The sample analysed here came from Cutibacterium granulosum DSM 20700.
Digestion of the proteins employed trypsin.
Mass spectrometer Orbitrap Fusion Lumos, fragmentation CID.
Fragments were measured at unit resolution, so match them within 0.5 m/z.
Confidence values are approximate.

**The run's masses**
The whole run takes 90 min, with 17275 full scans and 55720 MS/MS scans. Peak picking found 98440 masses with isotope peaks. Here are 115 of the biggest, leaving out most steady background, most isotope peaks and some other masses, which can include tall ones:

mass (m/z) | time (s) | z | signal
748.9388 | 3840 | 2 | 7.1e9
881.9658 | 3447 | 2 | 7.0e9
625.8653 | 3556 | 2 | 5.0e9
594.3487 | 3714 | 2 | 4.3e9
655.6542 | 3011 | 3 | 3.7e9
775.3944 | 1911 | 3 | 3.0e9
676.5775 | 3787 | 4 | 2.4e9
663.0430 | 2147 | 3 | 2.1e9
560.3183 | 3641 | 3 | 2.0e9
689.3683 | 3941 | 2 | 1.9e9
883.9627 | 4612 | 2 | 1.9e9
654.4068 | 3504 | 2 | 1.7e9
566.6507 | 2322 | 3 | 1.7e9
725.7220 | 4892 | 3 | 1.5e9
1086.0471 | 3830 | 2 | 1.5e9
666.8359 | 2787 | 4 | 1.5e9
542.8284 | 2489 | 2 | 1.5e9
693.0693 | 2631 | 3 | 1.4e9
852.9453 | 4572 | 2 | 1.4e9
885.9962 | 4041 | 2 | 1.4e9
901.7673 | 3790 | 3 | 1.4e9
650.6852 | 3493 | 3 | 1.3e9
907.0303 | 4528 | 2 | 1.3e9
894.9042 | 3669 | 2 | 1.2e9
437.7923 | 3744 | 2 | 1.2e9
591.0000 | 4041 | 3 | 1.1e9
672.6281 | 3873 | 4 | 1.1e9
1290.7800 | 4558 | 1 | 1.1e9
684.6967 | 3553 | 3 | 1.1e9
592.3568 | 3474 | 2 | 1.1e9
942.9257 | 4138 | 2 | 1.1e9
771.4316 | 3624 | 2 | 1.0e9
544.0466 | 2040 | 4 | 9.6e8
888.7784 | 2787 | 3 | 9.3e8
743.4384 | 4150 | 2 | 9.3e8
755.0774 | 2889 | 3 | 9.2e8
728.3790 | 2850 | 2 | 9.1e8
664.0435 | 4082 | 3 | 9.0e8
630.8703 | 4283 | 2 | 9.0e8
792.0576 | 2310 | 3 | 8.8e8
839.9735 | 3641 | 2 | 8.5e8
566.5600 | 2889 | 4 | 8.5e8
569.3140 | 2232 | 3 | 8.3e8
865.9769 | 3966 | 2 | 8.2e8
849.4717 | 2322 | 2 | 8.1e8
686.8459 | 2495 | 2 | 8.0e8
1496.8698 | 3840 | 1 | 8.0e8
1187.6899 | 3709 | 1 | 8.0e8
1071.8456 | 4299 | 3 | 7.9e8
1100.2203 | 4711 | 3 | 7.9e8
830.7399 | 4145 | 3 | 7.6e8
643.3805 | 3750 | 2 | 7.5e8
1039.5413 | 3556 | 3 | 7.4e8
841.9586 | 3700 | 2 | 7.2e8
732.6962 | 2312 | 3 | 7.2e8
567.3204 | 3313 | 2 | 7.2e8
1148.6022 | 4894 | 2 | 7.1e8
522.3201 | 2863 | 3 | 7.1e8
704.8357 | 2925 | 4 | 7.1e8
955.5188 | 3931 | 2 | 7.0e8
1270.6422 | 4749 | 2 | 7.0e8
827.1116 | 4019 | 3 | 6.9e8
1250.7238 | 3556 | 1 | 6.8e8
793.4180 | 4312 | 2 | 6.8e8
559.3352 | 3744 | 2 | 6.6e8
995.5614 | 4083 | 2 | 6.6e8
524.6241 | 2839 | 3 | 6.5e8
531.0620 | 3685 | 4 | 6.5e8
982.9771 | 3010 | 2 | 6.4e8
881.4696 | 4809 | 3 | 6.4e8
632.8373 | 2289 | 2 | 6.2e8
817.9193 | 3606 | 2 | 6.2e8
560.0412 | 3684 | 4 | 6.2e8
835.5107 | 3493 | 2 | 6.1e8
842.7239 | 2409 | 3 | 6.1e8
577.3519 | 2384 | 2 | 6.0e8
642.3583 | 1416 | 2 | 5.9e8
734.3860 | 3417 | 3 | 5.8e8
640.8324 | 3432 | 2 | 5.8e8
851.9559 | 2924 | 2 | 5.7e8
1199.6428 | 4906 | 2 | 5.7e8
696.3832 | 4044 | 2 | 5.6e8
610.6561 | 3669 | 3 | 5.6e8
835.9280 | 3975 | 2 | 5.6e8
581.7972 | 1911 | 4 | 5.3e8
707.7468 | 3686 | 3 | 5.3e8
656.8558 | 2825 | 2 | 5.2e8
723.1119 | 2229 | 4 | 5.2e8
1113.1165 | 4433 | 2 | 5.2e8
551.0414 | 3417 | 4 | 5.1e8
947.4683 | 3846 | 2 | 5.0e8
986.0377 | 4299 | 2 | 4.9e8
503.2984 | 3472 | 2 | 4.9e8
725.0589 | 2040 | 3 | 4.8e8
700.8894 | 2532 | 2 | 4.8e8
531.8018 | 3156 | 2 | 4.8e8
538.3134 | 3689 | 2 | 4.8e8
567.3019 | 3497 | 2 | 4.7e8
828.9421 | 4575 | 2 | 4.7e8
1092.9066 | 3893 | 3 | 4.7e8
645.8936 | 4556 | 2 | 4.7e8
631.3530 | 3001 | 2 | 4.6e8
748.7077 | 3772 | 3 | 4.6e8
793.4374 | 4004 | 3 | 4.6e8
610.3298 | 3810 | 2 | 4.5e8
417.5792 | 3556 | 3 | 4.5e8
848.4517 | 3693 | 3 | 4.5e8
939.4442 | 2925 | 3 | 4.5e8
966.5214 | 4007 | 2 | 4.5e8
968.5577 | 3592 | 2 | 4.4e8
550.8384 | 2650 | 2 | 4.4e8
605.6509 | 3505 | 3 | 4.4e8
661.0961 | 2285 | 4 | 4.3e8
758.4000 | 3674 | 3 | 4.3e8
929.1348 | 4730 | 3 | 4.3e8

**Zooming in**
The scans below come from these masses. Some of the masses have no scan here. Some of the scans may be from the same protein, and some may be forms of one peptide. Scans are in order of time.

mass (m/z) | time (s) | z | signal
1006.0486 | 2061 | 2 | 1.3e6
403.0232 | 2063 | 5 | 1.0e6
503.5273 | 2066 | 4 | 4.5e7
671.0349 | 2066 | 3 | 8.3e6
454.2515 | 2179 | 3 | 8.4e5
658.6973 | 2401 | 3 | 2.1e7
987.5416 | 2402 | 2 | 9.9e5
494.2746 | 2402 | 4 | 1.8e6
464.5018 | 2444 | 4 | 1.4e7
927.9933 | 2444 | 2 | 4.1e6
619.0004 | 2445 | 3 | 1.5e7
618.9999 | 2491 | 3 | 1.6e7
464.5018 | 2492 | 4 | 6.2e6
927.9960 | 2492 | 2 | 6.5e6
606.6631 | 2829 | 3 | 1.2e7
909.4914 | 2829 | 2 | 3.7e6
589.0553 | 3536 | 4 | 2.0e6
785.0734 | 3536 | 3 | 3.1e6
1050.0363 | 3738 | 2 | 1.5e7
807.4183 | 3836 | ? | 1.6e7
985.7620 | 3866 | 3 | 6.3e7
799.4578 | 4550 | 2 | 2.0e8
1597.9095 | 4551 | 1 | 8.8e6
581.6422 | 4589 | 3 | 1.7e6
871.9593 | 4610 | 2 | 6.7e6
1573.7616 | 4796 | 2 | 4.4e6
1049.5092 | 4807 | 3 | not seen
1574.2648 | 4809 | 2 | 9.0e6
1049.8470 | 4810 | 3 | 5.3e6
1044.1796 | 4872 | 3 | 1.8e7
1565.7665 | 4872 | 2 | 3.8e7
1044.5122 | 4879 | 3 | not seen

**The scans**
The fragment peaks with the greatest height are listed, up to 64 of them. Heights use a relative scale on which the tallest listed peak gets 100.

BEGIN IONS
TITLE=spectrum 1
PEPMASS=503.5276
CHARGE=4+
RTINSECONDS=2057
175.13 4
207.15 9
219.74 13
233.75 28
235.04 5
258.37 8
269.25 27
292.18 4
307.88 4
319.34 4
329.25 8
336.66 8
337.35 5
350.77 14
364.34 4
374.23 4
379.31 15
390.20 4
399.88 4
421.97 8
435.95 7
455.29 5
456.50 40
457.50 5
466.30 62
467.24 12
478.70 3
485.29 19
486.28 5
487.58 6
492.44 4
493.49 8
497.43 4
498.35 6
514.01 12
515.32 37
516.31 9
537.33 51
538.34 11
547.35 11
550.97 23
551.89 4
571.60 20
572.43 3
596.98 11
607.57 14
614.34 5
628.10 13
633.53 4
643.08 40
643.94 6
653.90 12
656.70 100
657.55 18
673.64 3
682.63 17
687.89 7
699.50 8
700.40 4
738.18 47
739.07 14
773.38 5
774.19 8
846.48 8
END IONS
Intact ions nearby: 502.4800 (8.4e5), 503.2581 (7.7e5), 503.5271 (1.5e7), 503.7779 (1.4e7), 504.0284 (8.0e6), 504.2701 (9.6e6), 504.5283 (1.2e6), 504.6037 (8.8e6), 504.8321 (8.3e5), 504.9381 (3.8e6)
Peptide call: RATHAYGLDDIAIVPSRR
Confidence: 99%
Competing matches: nothing close
Fragment annotation: [(656.70, "y12++"), (466.30, "b4"), (537.33, "b5"), (738.18, "y13++"), (643.08, "b12++"), (456.50, "y8++"), (515.32, "y4"), (233.75, "b4++"), (269.25, "b5++"), (550.97, "b10++"), (571.60, "y10++"), (379.31, "b7++"), (350.77, "b6++"), (607.57, "b11++"), (628.10, "y11++"), (514.01, "y9++"), (467.24, "b4 iso1"), (538.34, "b5 iso1"), (516.31, "y4 iso1"), (329.25, "b3"), (258.37, "y4++"), (493.49, "b9++"), (699.50, "b13++"), (498.35, "y4-NH3"), (773.38, "y14++"), (614.34, "y5"), (175.13, "y1")]

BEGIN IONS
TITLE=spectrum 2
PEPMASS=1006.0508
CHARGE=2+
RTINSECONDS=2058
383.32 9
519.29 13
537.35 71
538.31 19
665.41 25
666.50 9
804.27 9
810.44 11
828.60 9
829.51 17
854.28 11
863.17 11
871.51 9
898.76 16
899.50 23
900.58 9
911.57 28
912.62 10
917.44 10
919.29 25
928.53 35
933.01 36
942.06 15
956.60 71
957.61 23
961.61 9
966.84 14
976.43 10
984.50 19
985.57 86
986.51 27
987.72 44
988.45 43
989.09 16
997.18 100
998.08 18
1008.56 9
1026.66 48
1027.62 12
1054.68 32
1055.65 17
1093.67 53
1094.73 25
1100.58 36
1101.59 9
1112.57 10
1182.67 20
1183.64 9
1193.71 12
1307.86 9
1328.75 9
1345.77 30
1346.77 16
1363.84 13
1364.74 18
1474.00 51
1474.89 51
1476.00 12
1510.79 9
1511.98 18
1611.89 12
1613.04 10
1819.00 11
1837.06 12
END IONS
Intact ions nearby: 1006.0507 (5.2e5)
Peptide call: RATHAYGLDDIAIVPSRR
Confidence: 60%
Competing matches: nothing close
Fragment annotation: [(997.18, "parent-H2O++"), (985.57, "b9"), (537.35, "b5"), (1474.89, "y13"), (1026.66, "y9"), (1100.58, "b10"), (911.57, "y8"), (986.51, "b9 iso1"), (919.29, "b17++ or y17-H2O++"), (538.31, "b5 iso1"), (519.29, "b5-H2O"), (1476.00, "y13 iso1"), (1027.62, "y9 iso1"), (1837.06, "b17"), (1819.00, "b17-H2O"), (912.62, "y8 iso1"), (1101.59, "b10 iso1")]

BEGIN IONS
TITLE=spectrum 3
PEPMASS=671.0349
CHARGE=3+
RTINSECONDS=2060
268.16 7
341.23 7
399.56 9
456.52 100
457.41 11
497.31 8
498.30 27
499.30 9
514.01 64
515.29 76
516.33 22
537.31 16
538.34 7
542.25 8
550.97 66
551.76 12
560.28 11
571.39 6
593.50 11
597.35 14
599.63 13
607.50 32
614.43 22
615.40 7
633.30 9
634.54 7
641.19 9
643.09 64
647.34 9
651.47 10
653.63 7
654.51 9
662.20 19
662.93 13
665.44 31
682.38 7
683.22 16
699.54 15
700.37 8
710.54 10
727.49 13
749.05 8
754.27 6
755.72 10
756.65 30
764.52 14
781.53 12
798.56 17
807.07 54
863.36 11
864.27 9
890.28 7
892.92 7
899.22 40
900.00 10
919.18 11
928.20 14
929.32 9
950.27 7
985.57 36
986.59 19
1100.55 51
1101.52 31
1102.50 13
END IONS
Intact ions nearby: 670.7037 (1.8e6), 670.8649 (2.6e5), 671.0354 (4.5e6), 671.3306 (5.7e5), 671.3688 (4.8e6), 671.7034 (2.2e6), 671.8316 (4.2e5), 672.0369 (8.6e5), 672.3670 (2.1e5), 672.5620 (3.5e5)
The same neutral mass as scan 1, in a different charge state and at about the same time. Shared peaks include that scan's b11++, b12++, b13++, y4, y5, y8++, y9++ and y10++.
Peptide call: RATHAYGLDDIAIVPSRR
Confidence: 99%
Competing matches: nothing close
Fragment annotation: [(456.52, "y8++"), (515.29, "y4"), (550.97, "b10++"), (643.09, "b12++"), (514.01, "y9++"), (1100.55, "b10"), (985.57, "b9"), (607.50, "b11++"), (665.44, "parent-H2O+++"), (1101.52, "b10 iso1"), (498.30, "y4-NH3"), (516.33, "y4 iso1"), (614.43, "y5"), (986.59, "b9 iso1"), (798.56, "y7"), (537.31, "b5"), (699.54, "b13++"), (597.35, "y5-NH3"), (928.20, "y17++"), (764.52, "y14-H2O++"), (727.49, "y6"), (781.53, "y7-NH3"), (919.18, "b17++ or y17-H2O++"), (499.30, "y4-NH3 iso1"), (749.05, "b14++"), (497.31, "y4-H2O"), (682.38, "b6-H2O"), (615.40, "y5 iso1"), (538.34, "b5 iso1"), (571.39, "y10++")]

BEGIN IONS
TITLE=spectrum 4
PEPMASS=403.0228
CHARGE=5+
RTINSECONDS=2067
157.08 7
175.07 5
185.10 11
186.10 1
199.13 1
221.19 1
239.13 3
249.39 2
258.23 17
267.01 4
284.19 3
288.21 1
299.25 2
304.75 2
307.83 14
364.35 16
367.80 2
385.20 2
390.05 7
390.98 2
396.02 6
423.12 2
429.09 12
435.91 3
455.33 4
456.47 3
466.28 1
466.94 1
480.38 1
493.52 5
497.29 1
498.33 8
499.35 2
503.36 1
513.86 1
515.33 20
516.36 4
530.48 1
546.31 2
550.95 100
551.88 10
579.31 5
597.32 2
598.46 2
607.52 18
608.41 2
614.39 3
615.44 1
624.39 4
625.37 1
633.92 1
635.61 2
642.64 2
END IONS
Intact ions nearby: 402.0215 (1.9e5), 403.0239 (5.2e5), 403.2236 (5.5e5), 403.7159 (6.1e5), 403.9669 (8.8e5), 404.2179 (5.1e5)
Same neutral mass as scan 1, in a different charge state and at about the same time. The peaks in common include that scan's b10++, b11++, y1, y4, y4++ and y5.
Peptide call: RATHAYGLDDIAIVPSRR
Confidence: 99%
Competing matches: nothing close
Fragment annotation: [(550.95, "b10++"), (515.33, "y4"), (607.52, "b11++"), (258.23, "y4++"), (364.35, "y6++"), (307.83, "y5++"), (429.09, "b12+++"), (498.33, "y4-NH3"), (175.07, "y1"), (516.36, "y4 iso1"), (614.39, "y5"), (597.32, "y5-NH3"), (499.35, "y4-NH3 iso1"), (615.44, "y5 iso1")]

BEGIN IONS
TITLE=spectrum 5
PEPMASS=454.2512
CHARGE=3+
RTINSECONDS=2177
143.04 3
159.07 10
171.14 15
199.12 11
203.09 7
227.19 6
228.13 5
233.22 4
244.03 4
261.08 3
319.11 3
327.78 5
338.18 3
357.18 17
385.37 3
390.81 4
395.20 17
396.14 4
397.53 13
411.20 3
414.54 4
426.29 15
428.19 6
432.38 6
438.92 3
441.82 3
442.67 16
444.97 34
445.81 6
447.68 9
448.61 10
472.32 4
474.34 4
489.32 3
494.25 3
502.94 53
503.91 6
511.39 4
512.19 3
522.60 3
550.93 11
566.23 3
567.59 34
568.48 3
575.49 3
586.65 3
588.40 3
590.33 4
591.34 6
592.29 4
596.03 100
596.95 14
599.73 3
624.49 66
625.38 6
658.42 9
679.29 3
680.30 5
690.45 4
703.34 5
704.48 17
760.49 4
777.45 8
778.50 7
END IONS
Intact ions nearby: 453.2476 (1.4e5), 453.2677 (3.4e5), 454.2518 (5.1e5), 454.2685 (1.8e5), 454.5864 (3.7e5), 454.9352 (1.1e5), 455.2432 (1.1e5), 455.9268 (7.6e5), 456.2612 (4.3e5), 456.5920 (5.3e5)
Peptide call: LGWVKPGEVGYR
Confidence: 99%
Competing matches: nothing close
Fragment annotation: [(596.03, "y10++"), (624.49, "y11++"), (502.94, "y9++"), (395.20, "y3"), (357.18, "b3"), (171.14, "b2"), (397.53, "y10+++"), (448.61, "parent-H2O+++"), (159.07, "W immonium"), (777.45, "y7"), (680.30, "y6"), (396.14, "y3 iso1"), (494.25, "y4"), (338.18, "y2")]

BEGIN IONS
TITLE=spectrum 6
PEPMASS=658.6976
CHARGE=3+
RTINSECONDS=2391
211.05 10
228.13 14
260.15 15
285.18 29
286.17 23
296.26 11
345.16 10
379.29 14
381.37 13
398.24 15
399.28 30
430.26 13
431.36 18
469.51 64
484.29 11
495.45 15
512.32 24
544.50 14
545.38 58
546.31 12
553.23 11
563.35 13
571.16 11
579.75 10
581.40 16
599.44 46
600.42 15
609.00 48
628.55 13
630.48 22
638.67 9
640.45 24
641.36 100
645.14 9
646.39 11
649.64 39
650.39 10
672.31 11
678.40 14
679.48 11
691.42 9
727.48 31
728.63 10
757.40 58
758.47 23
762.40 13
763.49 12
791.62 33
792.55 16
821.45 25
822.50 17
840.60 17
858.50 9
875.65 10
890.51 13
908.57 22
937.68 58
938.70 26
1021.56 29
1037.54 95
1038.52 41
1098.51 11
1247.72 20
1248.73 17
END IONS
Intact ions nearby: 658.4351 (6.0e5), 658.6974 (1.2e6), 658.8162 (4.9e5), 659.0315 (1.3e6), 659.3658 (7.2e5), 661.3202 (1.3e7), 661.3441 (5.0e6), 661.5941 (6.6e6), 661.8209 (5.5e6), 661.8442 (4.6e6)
Peptide call: RMQEIYSEPIKPELIK
Confidence: 99%
Competing matches: nothing close
Fragment annotation: [(641.36, "b5-NH3"), (1037.54, "b8"), (469.51, "y8++"), (937.68, "y8"), (545.38, "b4"), (599.44, "y5"), (1038.52, "b8 iso1"), (727.48, "y6"), (399.28, "b3-NH3"), (938.70, "y8 iso1"), (821.45, "b6"), (640.45, "b5-H2O"), (908.57, "b7"), (1247.72, "b10"), (840.60, "y7"), (1248.73, "b10 iso1"), (822.50, "b6 iso1"), (581.40, "y5-H2O"), (600.42, "y5 iso1"), (260.15, "y2 or a2"), (398.24, "b3-H2O"), (563.35, "y14+++"), (890.51, "b7-H2O"), (546.31, "b4 iso1"), (728.63, "y6 iso1")]

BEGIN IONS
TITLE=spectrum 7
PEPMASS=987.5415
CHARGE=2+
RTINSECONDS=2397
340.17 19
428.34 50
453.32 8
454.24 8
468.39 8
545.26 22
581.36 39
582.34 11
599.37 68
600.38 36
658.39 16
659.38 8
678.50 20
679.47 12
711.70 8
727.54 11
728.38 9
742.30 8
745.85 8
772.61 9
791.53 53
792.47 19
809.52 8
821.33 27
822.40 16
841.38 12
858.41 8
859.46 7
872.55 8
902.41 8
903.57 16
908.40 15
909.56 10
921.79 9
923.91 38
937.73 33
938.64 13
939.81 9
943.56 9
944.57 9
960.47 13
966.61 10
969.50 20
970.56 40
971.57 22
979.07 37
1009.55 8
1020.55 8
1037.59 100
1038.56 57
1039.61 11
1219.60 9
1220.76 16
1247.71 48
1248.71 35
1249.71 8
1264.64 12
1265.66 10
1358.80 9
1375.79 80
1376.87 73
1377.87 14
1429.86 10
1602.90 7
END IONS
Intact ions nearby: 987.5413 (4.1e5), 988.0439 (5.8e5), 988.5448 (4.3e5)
The same neutral mass as scan 6, in a different charge state and at about the same time. Shared peaks include scan 6's b4, b6, b7, b8, b10, y5, y6 and y8.
Peptide call: RMQEIYSEPIKPELIK
Confidence: 99%
Competing matches: nothing close
Fragment annotation: [(1037.59, "b8"), (1375.79, "b11"), (1376.87, "b11 iso1"), (599.37, "y5"), (1038.56, "b8 iso1"), (1247.71, "b10"), (600.38, "y5 iso1"), (1248.71, "b10 iso1"), (937.73, "y8"), (821.33, "b6"), (545.26, "b4"), (822.40, "b6 iso1"), (658.39, "b5"), (908.40, "b7"), (938.64, "y8 iso1"), (727.54, "y6"), (909.56, "b7 iso1"), (1429.86, "y12"), (1358.80, "b11-NH3"), (1020.55, "b8-NH3"), (1009.55, "a8"), (659.38, "b5 iso1")]

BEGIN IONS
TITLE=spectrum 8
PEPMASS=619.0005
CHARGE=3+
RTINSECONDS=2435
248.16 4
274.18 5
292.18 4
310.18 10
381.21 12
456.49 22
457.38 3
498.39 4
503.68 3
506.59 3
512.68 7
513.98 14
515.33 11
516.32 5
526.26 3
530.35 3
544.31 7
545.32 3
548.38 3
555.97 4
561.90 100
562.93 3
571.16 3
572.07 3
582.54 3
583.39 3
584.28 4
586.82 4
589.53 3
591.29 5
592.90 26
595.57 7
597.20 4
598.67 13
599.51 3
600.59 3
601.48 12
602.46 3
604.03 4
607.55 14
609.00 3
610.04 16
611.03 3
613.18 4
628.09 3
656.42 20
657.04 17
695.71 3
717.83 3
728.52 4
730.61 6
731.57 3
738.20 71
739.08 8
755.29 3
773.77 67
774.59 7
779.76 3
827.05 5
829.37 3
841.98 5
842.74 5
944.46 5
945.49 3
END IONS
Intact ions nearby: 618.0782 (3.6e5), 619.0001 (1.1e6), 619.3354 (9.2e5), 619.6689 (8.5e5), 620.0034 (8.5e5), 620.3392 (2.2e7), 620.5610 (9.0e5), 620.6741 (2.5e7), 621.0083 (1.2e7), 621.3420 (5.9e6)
Compared with scan 1, this peptide measures about 156.10 Da lighter. Recurring here: that scan's y4, y8++, y9++, y12++, y13++ and y14++. Shifted by that mass: that scan's b4 to 310.18 (b3 here), b5 to 381.21 (b4 here).
Peptide call: ATHAYGLDDIAIVPSRR
Confidence: 99%
Competing matches: nothing close
Fragment annotation: [(561.90, "y15+++"), (738.20, "y13++"), (773.77, "y14++"), (456.49, "y8++"), (656.42, "y12++"), (513.98, "y9++"), (381.21, "b4"), (515.33, "y4"), (310.18, "b3"), (544.31, "b5"), (841.98, "y15++"), (944.46, "b9"), (945.49, "b9 iso1"), (526.26, "b5-H2O"), (545.32, "b5 iso1"), (829.37, "b8")]

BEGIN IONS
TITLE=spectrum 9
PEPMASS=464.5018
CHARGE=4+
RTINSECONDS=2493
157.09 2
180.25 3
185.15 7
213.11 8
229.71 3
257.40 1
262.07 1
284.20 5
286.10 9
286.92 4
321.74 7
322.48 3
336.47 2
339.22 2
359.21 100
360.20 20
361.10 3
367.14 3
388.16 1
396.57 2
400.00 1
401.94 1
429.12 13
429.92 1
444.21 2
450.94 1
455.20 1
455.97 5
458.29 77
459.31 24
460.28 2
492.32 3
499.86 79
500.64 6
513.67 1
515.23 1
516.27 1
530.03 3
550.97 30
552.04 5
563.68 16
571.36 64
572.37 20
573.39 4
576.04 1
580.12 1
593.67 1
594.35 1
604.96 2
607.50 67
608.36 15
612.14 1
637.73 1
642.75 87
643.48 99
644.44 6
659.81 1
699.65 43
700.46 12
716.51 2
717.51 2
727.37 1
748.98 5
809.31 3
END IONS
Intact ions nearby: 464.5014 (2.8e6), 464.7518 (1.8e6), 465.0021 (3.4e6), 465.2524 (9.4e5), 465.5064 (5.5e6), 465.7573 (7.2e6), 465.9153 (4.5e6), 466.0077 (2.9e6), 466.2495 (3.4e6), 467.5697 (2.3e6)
Compared with scan 4, the neutral mass is about 156.10 Da lighter. Shared peaks include scan 4's b10++, b11++ and b12+++. Moved by the same mass, divided by the ion's charge: scan 4's y4 to 359.21 (y3 here), y4++ to 180.25 (y3++ here), y5 to 458.29 (y4 here), y5++ to 229.71 (y4++ here), y6++ to 286.10 (y5++ here).
Peptide call: RATHAYGLDDIAIVPSR
Confidence: 99%
Competing matches: nothing close
Fragment annotation: [(359.21, "y3"), (642.75, "b12++"), (499.86, "b14+++"), (458.29, "y4"), (607.50, "b11++"), (571.36, "y5"), (699.65, "b13++"), (550.97, "b10++"), (459.31, "y4 iso1"), (360.20, "y3 iso1"), (572.37, "y5 iso1"), (429.12, "b12+++"), (286.10, "y5++"), (321.74, "y6++"), (748.98, "b14++"), (229.71, "y4++"), (180.25, "y3++"), (157.09, "y1-H2O")]

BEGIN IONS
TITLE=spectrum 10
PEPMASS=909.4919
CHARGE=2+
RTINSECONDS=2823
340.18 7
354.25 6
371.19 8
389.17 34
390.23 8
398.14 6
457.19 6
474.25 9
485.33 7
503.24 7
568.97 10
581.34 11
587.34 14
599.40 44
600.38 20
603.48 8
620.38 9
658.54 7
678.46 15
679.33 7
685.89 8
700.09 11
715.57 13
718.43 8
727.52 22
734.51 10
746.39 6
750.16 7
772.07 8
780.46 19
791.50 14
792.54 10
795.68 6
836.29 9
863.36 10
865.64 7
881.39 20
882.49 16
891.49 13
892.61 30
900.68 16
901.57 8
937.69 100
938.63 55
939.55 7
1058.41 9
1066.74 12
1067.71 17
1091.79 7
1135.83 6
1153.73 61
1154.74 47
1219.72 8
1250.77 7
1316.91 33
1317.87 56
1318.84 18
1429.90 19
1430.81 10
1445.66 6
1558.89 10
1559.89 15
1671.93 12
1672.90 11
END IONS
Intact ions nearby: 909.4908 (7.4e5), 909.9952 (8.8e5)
Against scan 7, the neutral mass is about 156.10 Da lighter. Shared peaks include that scan's y5, y6, y8 and y12. Moved by the same mass: scan 7's b4 to 389.17 (b3 here), b8 to 881.39 (b7 here), b11 to 1219.72 (b10 here).
Peptide call: MQEIYSEPIKPELIK
Confidence: 99%
Competing matches: nothing close
Fragment annotation: [(937.69, "y8"), (1153.73, "y10"), (938.63, "y8 iso1"), (1154.74, "y10 iso1"), (599.40, "y5"), (389.17, "b3"), (1316.91, "y11"), (727.52, "y6"), (881.39, "b7"), (600.38, "y5 iso1"), (1429.90, "y12"), (900.68, "parent-H2O++"), (715.57, "y12++"), (1671.93, "b14"), (1066.74, "y9"), (581.34, "y5-H2O"), (1672.90, "b14 iso1"), (1430.81, "y12 iso1"), (1558.89, "y13"), (863.36, "b7-H2O"), (734.51, "b6-H2O"), (474.25, "a4"), (390.23, "b3 iso1"), (1219.72, "b10"), (371.19, "b3-H2O"), (1445.66, "b12"), (1135.83, "y10-H2O")]

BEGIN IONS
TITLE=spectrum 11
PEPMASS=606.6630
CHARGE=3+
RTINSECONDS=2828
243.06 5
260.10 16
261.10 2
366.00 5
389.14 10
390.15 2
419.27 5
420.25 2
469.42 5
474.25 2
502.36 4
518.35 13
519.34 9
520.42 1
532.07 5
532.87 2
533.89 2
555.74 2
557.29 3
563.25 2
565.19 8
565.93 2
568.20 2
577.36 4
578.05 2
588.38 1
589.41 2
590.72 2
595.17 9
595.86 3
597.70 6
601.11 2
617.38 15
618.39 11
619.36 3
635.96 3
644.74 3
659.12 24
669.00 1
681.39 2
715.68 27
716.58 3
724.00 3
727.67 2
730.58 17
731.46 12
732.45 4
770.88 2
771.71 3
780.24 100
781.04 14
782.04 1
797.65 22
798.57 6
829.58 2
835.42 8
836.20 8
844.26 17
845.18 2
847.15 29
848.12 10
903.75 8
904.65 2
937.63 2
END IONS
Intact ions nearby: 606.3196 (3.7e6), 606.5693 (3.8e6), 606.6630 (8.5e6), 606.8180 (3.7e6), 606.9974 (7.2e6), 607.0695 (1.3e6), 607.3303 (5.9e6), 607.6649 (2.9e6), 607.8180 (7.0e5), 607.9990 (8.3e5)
Same neutral mass as scan 10, at another charge and at about the same time. The peaks in common include that scan's b3, y8 and y12++.
Peptide call: MQEIYSEPIKPELIK
Confidence: 99%
Competing matches: nothing close
Fragment annotation: [(780.24, "y13++ or b13++"), (715.68, "y12++"), (659.12, "y11++ or b11++"), (844.26, "y14++"), (260.10, "y2 or b2"), (389.14, "b3"), (835.42, "y14-NH3++ or y14-H2O++"), (469.42, "y8++"), (577.36, "y10++"), (937.63, "y8"), (533.89, "y9++"), (390.15, "b3 iso1")]

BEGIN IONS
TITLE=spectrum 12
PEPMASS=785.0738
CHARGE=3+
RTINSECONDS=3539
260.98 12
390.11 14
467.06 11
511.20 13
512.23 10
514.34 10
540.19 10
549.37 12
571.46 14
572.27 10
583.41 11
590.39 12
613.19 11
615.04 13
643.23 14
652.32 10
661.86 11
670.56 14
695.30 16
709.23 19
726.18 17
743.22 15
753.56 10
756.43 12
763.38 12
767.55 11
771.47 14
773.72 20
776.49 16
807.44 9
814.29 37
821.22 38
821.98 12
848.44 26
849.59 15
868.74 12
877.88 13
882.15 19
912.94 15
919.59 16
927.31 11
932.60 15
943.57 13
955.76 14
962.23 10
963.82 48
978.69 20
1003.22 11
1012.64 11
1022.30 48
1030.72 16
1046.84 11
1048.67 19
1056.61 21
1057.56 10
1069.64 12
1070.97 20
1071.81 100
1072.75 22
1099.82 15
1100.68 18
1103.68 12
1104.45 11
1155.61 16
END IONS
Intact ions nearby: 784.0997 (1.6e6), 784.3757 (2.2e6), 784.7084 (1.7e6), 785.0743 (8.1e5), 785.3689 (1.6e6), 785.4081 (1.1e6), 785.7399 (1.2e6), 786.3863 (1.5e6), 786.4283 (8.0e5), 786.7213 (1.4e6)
Peptide call: GPSWTALAEAIDRHPSTLTAMK
Confidence: 90%
Competing matches: nothing close
Fragment annotation: [(963.82, "y18++"), (821.22, "y15++"), (848.44, "y8"), (1056.61, "y19++"), (695.30, "b7-H2O"), (912.94, "y17++"), (849.59, "y8 iso1"), (571.46, "y10++"), (511.20, "b5-H2O"), (549.37, "b11++"), (1003.22, "b19++"), (753.56, "b14++")]

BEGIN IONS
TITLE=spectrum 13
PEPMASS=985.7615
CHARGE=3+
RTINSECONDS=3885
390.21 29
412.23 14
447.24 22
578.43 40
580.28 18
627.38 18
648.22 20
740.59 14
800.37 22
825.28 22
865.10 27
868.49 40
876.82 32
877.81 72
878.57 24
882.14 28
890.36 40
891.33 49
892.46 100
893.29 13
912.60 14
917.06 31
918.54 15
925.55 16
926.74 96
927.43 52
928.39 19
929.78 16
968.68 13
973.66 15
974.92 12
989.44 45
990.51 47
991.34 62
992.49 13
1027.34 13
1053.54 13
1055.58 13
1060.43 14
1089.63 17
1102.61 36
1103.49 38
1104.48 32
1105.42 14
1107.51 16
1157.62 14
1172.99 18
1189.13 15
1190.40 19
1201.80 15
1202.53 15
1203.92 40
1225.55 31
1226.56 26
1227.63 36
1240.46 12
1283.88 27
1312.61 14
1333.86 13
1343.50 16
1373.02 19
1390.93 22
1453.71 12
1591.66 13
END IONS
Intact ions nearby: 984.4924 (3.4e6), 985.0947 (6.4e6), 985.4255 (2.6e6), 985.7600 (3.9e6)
Peptide call: none found

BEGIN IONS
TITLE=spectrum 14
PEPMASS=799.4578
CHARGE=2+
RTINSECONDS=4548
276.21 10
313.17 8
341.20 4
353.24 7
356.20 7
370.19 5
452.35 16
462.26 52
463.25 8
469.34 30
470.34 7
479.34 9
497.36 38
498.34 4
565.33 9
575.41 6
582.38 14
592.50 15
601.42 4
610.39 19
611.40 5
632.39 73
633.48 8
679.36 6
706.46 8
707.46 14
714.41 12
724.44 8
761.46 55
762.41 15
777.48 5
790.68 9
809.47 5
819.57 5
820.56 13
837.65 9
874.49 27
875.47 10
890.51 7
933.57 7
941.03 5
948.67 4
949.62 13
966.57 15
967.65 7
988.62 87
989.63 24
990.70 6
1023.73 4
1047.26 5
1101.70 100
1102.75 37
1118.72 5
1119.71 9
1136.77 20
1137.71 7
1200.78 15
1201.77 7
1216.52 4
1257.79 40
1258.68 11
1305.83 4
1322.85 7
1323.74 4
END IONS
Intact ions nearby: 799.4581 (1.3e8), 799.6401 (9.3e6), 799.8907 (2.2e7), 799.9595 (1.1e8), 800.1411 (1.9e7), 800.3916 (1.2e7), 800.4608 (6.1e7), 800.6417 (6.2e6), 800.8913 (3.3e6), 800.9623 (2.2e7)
Peptide call: LGGLGVLNLEGLWTR
Confidence: 99%
Competing matches: nothing close
Fragment annotation: [(1101.70, "y9"), (988.62, "y8"), (632.39, "y5"), (761.46, "y6"), (462.26, "y3"), (1257.79, "y11"), (497.36, "b6"), (1102.75, "y9 iso1"), (469.34, "a6"), (874.49, "y7"), (989.63, "y8 iso1"), (1136.77, "b12"), (610.39, "b7"), (966.57, "b10"), (1200.78, "y10"), (762.41, "y6 iso1"), (707.46, "b8-NH3"), (820.56, "b9-NH3"), (949.62, "b10-NH3"), (714.41, "y13++"), (1258.68, "y11 iso1"), (875.47, "y7 iso1"), (276.21, "y2"), (479.34, "b6-H2O"), (837.65, "b9"), (790.68, "parent-H2O++"), (1119.71, "b12-NH3"), (463.25, "y3 iso1"), (633.48, "y5 iso1"), (706.46, "b8-H2O"), (724.44, "b8"), (1322.85, "b13"), (1137.71, "b12 iso1"), (1201.77, "y10 iso1"), (967.65, "b10 iso1"), (575.41, "y4"), (1118.72, "b12-H2O"), (819.57, "b9-H2O"), (611.40, "b7 iso1"), (341.20, "b4"), (1305.83, "b13-NH3"), (1023.73, "b11"), (1323.74, "b13 iso1"), (948.67, "b10-H2O"), (498.34, "b6 iso1")]

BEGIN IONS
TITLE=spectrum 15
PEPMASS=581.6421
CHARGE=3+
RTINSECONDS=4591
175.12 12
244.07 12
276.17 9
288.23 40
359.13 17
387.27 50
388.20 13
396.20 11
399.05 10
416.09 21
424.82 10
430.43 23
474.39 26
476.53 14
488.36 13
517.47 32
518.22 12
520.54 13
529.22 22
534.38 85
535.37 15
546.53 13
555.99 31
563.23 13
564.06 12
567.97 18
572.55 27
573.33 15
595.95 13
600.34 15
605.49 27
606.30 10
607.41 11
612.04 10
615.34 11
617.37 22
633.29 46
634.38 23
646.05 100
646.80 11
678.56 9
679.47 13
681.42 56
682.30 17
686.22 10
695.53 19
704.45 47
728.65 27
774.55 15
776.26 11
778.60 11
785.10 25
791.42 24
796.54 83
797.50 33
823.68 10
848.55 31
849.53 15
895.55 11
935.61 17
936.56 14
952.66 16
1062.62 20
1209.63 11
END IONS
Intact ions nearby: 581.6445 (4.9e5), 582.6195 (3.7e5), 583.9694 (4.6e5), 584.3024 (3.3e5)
Peptide call: FADTVVASGVDFFVIR
Confidence: 99%
Competing matches: nothing close
Fragment annotation: [(646.05, "y12-H2O++"), (534.38, "y4"), (796.54, "y6"), (681.42, "y5"), (387.27, "y3"), (704.45, "b7"), (633.29, "b6"), (288.23, "y2"), (797.50, "y6 iso1"), (555.99, "y10++"), (848.55, "b9"), (728.65, "b14++"), (605.49, "y11++ or b12++"), (474.39, "b10++"), (785.10, "b15++"), (791.42, "b8"), (634.38, "b6 iso1"), (1062.62, "b11"), (682.30, "y5 iso1"), (952.66, "y8"), (849.53, "b9 iso1"), (535.37, "y4 iso1"), (388.20, "y3 iso1"), (520.54, "y9++"), (175.12, "y1"), (895.55, "y7"), (1209.63, "b12 or y11"), (396.20, "b8++"), (615.34, "b6-H2O"), (399.05, "y6++"), (424.82, "b9++")]

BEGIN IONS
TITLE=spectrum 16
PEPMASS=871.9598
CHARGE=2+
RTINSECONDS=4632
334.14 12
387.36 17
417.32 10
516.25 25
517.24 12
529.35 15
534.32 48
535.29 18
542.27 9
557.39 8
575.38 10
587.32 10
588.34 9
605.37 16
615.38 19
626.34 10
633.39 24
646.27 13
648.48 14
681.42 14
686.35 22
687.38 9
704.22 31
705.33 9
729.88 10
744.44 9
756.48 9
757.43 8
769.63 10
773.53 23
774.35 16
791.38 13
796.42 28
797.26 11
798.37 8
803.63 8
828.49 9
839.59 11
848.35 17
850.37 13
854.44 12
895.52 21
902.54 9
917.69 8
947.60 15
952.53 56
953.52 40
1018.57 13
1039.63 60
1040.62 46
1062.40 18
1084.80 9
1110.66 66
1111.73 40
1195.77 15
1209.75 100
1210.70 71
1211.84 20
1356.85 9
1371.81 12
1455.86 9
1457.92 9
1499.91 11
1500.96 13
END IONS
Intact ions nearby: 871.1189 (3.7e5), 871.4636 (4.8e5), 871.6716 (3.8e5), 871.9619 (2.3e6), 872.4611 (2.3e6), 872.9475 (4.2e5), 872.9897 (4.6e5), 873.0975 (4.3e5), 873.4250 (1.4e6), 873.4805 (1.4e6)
The same neutral mass as scan 15, at another charge. Recurring here: scan 15's b7, b8, b9, y3, y5, y6, y7 and y8.
Peptide call: FADTVVASGVDFFVIR
Confidence: 99%
Competing matches: nothing close
Fragment annotation: [(1209.75, "y11"), (1210.70, "y11 iso1"), (1110.66, "y10"), (1039.63, "y9"), (952.53, "y8"), (534.32, "b5 or y4"), (1040.62, "y9 iso1"), (1111.73, "y10 iso1"), (953.52, "y8 iso1"), (704.22, "b7"), (796.42, "y6"), (516.25, "b5-H2O"), (633.39, "b6"), (686.35, "b7-H2O"), (895.52, "y7"), (615.38, "b6-H2O"), (848.35, "b9"), (387.36, "y3"), (605.37, "a6 or y11++"), (947.60, "b10"), (681.42, "y5"), (791.38, "b8"), (334.14, "b3"), (797.26, "y6 iso1"), (417.32, "b4-H2O"), (1455.86, "b14"), (705.33, "b7 iso1"), (687.38, "b7-H2O iso1")]

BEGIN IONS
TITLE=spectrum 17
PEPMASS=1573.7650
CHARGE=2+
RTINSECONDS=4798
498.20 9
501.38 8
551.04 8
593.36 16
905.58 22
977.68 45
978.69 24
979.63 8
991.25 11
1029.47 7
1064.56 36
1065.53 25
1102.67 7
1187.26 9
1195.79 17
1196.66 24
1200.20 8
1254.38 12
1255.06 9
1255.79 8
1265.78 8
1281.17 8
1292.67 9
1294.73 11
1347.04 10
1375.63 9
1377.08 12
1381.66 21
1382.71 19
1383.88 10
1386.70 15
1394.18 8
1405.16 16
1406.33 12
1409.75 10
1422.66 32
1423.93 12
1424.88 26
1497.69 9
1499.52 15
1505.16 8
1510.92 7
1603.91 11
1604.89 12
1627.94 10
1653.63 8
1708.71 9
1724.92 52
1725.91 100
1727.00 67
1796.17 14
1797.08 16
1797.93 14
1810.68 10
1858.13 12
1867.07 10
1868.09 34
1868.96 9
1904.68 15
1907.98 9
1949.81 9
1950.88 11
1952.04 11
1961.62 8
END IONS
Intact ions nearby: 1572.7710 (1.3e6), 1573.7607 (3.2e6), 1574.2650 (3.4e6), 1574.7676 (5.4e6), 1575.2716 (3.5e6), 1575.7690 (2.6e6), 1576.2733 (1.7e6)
Peptide call: IDALTFDFPIM[+15.9949]AAPMDSVMSPSTVIEFGK
Confidence: 90%
Competing matches: nothing close
Fragment annotation: [(1724.92, "y16"), (977.68, "y9"), (1064.56, "y10"), (1422.66, "b13"), (1065.53, "y10 iso1"), (978.69, "y9 iso1"), (905.58, "b8-H2O"), (1381.66, "y13"), (1382.71, "y13 iso1"), (1195.79, "y11"), (593.36, "y5"), (1294.73, "y12"), (1627.94, "y15"), (1867.07, "y18")]

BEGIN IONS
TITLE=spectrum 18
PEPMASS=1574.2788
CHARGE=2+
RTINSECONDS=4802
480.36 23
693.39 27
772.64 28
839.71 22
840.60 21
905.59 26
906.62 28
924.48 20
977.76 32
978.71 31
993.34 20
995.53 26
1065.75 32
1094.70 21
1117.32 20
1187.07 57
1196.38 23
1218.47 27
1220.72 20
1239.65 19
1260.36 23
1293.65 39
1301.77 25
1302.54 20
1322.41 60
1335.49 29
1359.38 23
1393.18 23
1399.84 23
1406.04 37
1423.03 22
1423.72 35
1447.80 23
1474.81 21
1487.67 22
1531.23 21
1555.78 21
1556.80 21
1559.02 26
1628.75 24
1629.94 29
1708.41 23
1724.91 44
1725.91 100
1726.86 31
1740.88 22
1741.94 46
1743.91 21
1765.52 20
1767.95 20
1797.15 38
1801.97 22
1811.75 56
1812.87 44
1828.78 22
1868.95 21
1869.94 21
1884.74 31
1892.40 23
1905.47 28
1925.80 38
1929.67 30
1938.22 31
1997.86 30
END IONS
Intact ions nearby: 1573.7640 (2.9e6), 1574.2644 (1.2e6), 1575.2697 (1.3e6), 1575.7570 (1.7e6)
Peptide call: no peptide assigned

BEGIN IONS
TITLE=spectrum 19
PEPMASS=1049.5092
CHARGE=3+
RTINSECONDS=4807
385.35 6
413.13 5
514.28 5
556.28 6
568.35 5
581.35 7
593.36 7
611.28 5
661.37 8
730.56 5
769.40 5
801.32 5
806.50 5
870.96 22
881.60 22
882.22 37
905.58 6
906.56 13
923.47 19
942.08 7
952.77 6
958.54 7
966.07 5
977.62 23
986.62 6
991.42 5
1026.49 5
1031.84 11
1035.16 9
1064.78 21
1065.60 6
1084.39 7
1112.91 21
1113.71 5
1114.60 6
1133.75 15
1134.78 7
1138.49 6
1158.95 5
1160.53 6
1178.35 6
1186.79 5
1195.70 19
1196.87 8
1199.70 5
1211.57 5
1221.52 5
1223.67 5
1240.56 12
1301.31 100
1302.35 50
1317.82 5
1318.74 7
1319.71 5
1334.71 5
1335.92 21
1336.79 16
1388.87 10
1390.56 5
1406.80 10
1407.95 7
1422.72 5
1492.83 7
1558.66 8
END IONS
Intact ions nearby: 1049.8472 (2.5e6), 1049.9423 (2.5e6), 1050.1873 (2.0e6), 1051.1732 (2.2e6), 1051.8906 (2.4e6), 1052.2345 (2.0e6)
The same neutral mass as scan 17, at another charge and at about the same time. A modification may sit on another residue here, which would move the fragments between the two sites. Shared peaks include scan 17's y5, y9, y10 and y11.
Peptide call: IDALTFDFPIMAAPM[+15.9949]DSVMSPSTVIEFGK
Confidence: 70%
Competing matches: IDALTFDFPIMAAPMDSVM[+15.9949]SPSTVIEFGK, probability 20%
The site of the modification is ambiguous.
Fragment annotation (first sequence): [(977.62, "y9"), (870.96, "y16++"), (1064.78, "y10"), (1112.91, "y21++"), (1335.92, "b12"), (1195.70, "y11"), (923.47, "b8"), (1336.79, "b12 iso1"), (1133.75, "b10"), (906.56, "y17++"), (1388.87, "b13-H2O"), (1406.80, "b13"), (1196.87, "y11 iso1"), (661.37, "b6"), (593.36, "y5"), (1134.78, "b10 iso1"), (942.08, "y18++"), (1407.95, "b13 iso1"), (905.58, "b8-H2O"), (1065.60, "y10 iso1"), (514.28, "b5"), (413.13, "b4")]

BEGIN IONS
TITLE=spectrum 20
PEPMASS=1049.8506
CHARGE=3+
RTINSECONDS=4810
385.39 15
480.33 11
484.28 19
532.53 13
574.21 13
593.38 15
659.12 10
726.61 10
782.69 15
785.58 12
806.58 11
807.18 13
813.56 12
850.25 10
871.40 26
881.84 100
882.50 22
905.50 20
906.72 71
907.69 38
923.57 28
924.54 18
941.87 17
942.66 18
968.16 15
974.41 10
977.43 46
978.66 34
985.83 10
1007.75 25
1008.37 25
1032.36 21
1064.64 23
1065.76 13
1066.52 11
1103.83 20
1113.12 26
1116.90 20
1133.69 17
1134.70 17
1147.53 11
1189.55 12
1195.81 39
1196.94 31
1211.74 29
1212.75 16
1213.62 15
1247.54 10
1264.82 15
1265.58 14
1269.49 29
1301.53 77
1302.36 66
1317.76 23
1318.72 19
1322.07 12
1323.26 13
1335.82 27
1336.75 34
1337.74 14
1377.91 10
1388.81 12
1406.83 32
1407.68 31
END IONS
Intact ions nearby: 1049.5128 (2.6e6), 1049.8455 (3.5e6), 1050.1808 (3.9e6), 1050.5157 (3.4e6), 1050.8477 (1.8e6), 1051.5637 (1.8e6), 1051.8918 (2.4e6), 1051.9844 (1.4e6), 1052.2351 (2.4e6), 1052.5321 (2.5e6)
Peptide call: IDALTFDFPIMAAPMDSVM[+15.9949]SPSTVIEFGK via the M+1 peak
Confidence: 45%
Competing matches: IDALTFDFPIMAAPM[+15.9949]DSVMSPSTVIEFGK via the M+1 peak, probability 45%
The site of the modification is ambiguous.
Fragment annotation (first sequence): [(906.72, "y17++"), (1406.83, "b13"), (1407.68, "b13 iso1"), (1211.74, "y11"), (923.57, "b8"), (1335.82, "b12"), (1007.75, "y19++"), (1064.64, "y10"), (905.50, "b8-H2O"), (924.54, "b8 iso1"), (1133.69, "b10"), (1212.75, "y11 iso1"), (593.38, "y5"), (1264.82, "b11"), (385.39, "a4"), (1065.76, "y10 iso1"), (1388.81, "b13-H2O"), (480.33, "y4")]

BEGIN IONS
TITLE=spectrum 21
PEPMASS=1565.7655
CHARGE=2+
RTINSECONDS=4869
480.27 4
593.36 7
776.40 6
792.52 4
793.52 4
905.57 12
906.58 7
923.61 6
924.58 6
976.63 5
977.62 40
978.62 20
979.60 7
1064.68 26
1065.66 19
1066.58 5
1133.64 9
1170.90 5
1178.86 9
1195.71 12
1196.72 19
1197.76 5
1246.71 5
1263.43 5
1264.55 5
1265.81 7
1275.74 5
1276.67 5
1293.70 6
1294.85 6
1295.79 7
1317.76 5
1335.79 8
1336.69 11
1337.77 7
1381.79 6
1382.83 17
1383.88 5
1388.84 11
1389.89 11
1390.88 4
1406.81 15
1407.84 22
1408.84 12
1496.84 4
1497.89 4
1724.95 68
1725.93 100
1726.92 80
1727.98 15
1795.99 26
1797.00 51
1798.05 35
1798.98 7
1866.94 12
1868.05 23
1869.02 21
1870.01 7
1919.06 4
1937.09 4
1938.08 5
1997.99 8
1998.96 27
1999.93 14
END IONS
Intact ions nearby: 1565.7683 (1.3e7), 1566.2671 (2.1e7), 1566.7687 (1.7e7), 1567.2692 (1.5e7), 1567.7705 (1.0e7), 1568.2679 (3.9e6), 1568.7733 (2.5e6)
Against scan 17, the neutral mass is about 16.00 Da lighter. The peaks in common include that scan's y5, y9, y10, y11, y12, y13, y16 and y18. Moved by the same mass: that scan's b13 to 1406.81.
Peptide call: IDALTFDFPIMAAPMDSVMSPSTVIEFGK
Confidence: 99%
Competing matches: nothing close
Fragment annotation: [(1724.95, "y16"), (977.62, "y9"), (1064.68, "y10"), (1795.99, "y17"), (978.62, "y9 iso1"), (1065.66, "y10 iso1"), (1406.81, "b13"), (905.57, "b8-H2O"), (1195.71, "y11"), (1866.94, "y18"), (1388.84, "b13-H2O"), (1133.64, "b10"), (1997.99, "y19"), (1335.79, "b12"), (906.58, "b8-H2O iso1"), (593.36, "y5"), (1381.79, "y13"), (923.61, "b8"), (776.40, "b7"), (1294.85, "y12"), (1276.67, "y12-H2O"), (1317.76, "b12-H2O"), (1246.71, "b11-H2O"), (1497.89, "y14 iso1"), (480.27, "y4"), (793.52, "y7"), (1496.84, "y14")]

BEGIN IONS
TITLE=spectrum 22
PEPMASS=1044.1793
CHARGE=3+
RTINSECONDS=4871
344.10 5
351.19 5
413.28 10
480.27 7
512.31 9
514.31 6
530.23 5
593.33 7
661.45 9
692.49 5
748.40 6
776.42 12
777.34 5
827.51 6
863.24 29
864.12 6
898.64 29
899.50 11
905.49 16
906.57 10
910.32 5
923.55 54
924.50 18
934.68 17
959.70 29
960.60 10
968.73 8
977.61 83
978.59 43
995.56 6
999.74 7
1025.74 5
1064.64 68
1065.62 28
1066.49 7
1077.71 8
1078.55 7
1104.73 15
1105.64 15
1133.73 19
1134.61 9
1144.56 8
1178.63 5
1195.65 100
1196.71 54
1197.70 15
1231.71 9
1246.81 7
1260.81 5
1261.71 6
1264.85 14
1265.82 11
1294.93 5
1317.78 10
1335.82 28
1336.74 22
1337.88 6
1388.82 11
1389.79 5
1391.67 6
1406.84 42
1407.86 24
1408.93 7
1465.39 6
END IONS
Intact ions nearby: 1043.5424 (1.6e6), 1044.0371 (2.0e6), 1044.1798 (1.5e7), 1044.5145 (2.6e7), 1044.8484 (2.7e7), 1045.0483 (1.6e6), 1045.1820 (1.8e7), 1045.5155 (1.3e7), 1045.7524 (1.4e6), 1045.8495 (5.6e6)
The same neutral mass as scan 21, in a different charge state and at about the same time. The peaks in common include that scan's b10, b12, b13, y4, y5, y9, y10 and y11.
Peptide call: IDALTFDFPIMAAPMDSVMSPSTVIEFGK
Confidence: 99%
Competing matches: nothing close
Fragment annotation: [(1195.65, "y11"), (977.61, "y9"), (1064.64, "y10"), (923.55, "b8"), (1196.71, "y11 iso1"), (978.59, "y9 iso1"), (1406.84, "b13"), (898.64, "y17++"), (959.70, "b18-H2O++ or y9-H2O"), (863.24, "y16++"), (1065.62, "y10 iso1"), (1335.82, "b12"), (1407.86, "b13 iso1"), (1336.74, "b12 iso1"), (1133.73, "b10"), (924.50, "b8 iso1"), (905.49, "b8-H2O"), (1105.64, "a10"), (1104.73, "y21++"), (1264.85, "b11"), (776.42, "b7"), (1388.82, "b13-H2O"), (1265.82, "b11 iso1"), (906.57, "b8-H2O iso1"), (1317.78, "b12-H2O"), (413.28, "b4"), (1134.61, "b10 iso1"), (661.45, "b6"), (1077.71, "b20++"), (968.73, "b18++"), (480.27, "y4"), (999.74, "y19++"), (593.33, "y5"), (514.31, "b5"), (692.49, "y6"), (1260.81, "b24-H2O++"), (351.19, "y3"), (777.34, "b7 iso1"), (1389.79, "b13-H2O iso1")]

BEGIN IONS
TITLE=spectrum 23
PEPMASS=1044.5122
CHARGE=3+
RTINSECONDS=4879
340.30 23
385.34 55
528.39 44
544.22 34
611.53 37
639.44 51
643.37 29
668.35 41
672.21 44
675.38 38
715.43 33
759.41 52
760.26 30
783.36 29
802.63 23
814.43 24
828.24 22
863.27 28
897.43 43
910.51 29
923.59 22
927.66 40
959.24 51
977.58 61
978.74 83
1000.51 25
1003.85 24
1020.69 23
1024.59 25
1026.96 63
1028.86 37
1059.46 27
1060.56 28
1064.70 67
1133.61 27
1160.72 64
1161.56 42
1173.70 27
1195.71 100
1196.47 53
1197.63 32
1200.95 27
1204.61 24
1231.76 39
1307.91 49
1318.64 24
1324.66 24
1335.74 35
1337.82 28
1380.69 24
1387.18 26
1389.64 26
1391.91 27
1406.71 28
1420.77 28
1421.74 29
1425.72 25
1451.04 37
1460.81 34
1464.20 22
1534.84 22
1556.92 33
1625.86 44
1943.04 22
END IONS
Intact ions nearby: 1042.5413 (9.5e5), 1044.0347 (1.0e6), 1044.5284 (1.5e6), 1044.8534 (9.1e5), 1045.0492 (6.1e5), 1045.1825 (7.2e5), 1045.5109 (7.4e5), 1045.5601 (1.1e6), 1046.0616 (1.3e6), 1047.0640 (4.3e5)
Peptide call: IDALTFDFPIMAAPMDSVMSPSTVIEFGK via the M+1 peak
Confidence: 90%
Competing matches: nothing close
Fragment annotation: [(1195.71, "y11"), (1064.70, "y10"), (1160.72, "b22-H2O++"), (977.58, "y9"), (1335.74, "b12"), (643.37, "b6-H2O"), (863.27, "y16++"), (1406.71, "b13"), (1133.61, "b10"), (814.43, "y15++"), (1020.69, "b9"), (923.59, "b8"), (1464.20, "b27++")]

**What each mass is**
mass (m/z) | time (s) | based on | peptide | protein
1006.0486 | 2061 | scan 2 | RATHAYGLDDIAIVPSRR (uncertain) | Inosine 5-monophosphate dehydrogenase (U1F9W0), if the peptide is right
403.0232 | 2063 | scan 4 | RATHAYGLDDIAIVPSRR | Inosine 5-monophosphate dehydrogenase (U1F9W0)
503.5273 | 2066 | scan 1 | RATHAYGLDDIAIVPSRR | Inosine 5-monophosphate dehydrogenase (U1F9W0)
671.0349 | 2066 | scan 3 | RATHAYGLDDIAIVPSRR | Inosine 5-monophosphate dehydrogenase (U1F9W0)
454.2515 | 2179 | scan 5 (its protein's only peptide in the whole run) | LGWVKPGEVGYR | Septum formation initiator (U1EU34) (rests on one peptide)
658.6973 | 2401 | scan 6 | RMQEIYSEPIKPELIK | Inosine 5-monophosphate dehydrogenase (U1F9W0)
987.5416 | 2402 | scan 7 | RMQEIYSEPIKPELIK | Inosine 5-monophosphate dehydrogenase (U1F9W0)
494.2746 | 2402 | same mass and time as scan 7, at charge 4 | RMQEIYSEPIKPELIK | Inosine 5-monophosphate dehydrogenase (U1F9W0)
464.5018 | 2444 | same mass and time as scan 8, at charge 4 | ATHAYGLDDIAIVPSRR | Inosine 5-monophosphate dehydrogenase (U1F9W0)
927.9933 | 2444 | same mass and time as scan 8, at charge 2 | ATHAYGLDDIAIVPSRR | Inosine 5-monophosphate dehydrogenase (U1F9W0)
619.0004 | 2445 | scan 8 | ATHAYGLDDIAIVPSRR | Inosine 5-monophosphate dehydrogenase (U1F9W0)
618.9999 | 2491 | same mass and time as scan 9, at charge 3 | RATHAYGLDDIAIVPSR | Inosine 5-monophosphate dehydrogenase (U1F9W0)
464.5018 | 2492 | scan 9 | RATHAYGLDDIAIVPSR | Inosine 5-monophosphate dehydrogenase (U1F9W0)
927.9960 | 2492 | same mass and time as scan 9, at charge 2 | RATHAYGLDDIAIVPSR | Inosine 5-monophosphate dehydrogenase (U1F9W0)
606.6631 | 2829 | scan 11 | MQEIYSEPIKPELIK | Inosine 5-monophosphate dehydrogenase (U1F9W0)
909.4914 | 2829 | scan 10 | MQEIYSEPIKPELIK | Inosine 5-monophosphate dehydrogenase (U1F9W0)
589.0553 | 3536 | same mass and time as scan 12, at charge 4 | GPSWTALAEAIDRHPSTLTAMK | Uncharacterized protein (U1GF12)
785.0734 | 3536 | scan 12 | GPSWTALAEAIDRHPSTLTAMK | Uncharacterized protein (U1GF12)
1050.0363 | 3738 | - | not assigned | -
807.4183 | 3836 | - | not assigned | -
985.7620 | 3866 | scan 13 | not assigned | -
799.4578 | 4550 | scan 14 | LGGLGVLNLEGLWTR | Inosine 5-monophosphate dehydrogenase (U1F9W0)
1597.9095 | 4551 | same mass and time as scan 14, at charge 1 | LGGLGVLNLEGLWTR | Inosine 5-monophosphate dehydrogenase (U1F9W0)
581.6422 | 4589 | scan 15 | FADTVVASGVDFFVIR | Inosine 5-monophosphate dehydrogenase (U1F9W0)
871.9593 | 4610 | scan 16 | FADTVVASGVDFFVIR | Inosine 5-monophosphate dehydrogenase (U1F9W0)
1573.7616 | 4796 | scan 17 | IDALTFDFPIM[+15.9949]AAPMDSVMSPSTVIEFGK | Inosine 5-monophosphate dehydrogenase (U1F9W0)
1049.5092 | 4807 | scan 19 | IDALTFDFPIMAAPM[+15.9949]DSVMSPSTVIEFGK (site uncertain) | Inosine 5-monophosphate dehydrogenase (U1F9W0)
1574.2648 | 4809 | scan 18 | not assigned | -
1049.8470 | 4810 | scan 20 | IDALTFDFPIMAAPMDSVM[+15.9949]SPSTVIEFGK via the M+1 peak (site uncertain) | Inosine 5-monophosphate dehydrogenase (U1F9W0)
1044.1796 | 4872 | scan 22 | IDALTFDFPIMAAPMDSVMSPSTVIEFGK | Inosine 5-monophosphate dehydrogenase (U1F9W0)
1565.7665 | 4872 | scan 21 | IDALTFDFPIMAAPMDSVMSPSTVIEFGK | Inosine 5-monophosphate dehydrogenase (U1F9W0)
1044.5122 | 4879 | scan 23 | IDALTFDFPIMAAPMDSVMSPSTVIEFGK via the M+1 peak | Inosine 5-monophosphate dehydrogenase (U1F9W0)

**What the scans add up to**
- Scans 1, 3, 4, 6, 7, 8, 9, 10, 11, 14, 15, 16, 17, 19, 20, 21, 22 and 23: 8 peptides of Inosine 5-monophosphate dehydrogenase (H641_06233, U1F9W0). These scans cover residues 9-26, 39-82, 105-120 and 145-160 of its 367 residues. Scan 2 may belong here too.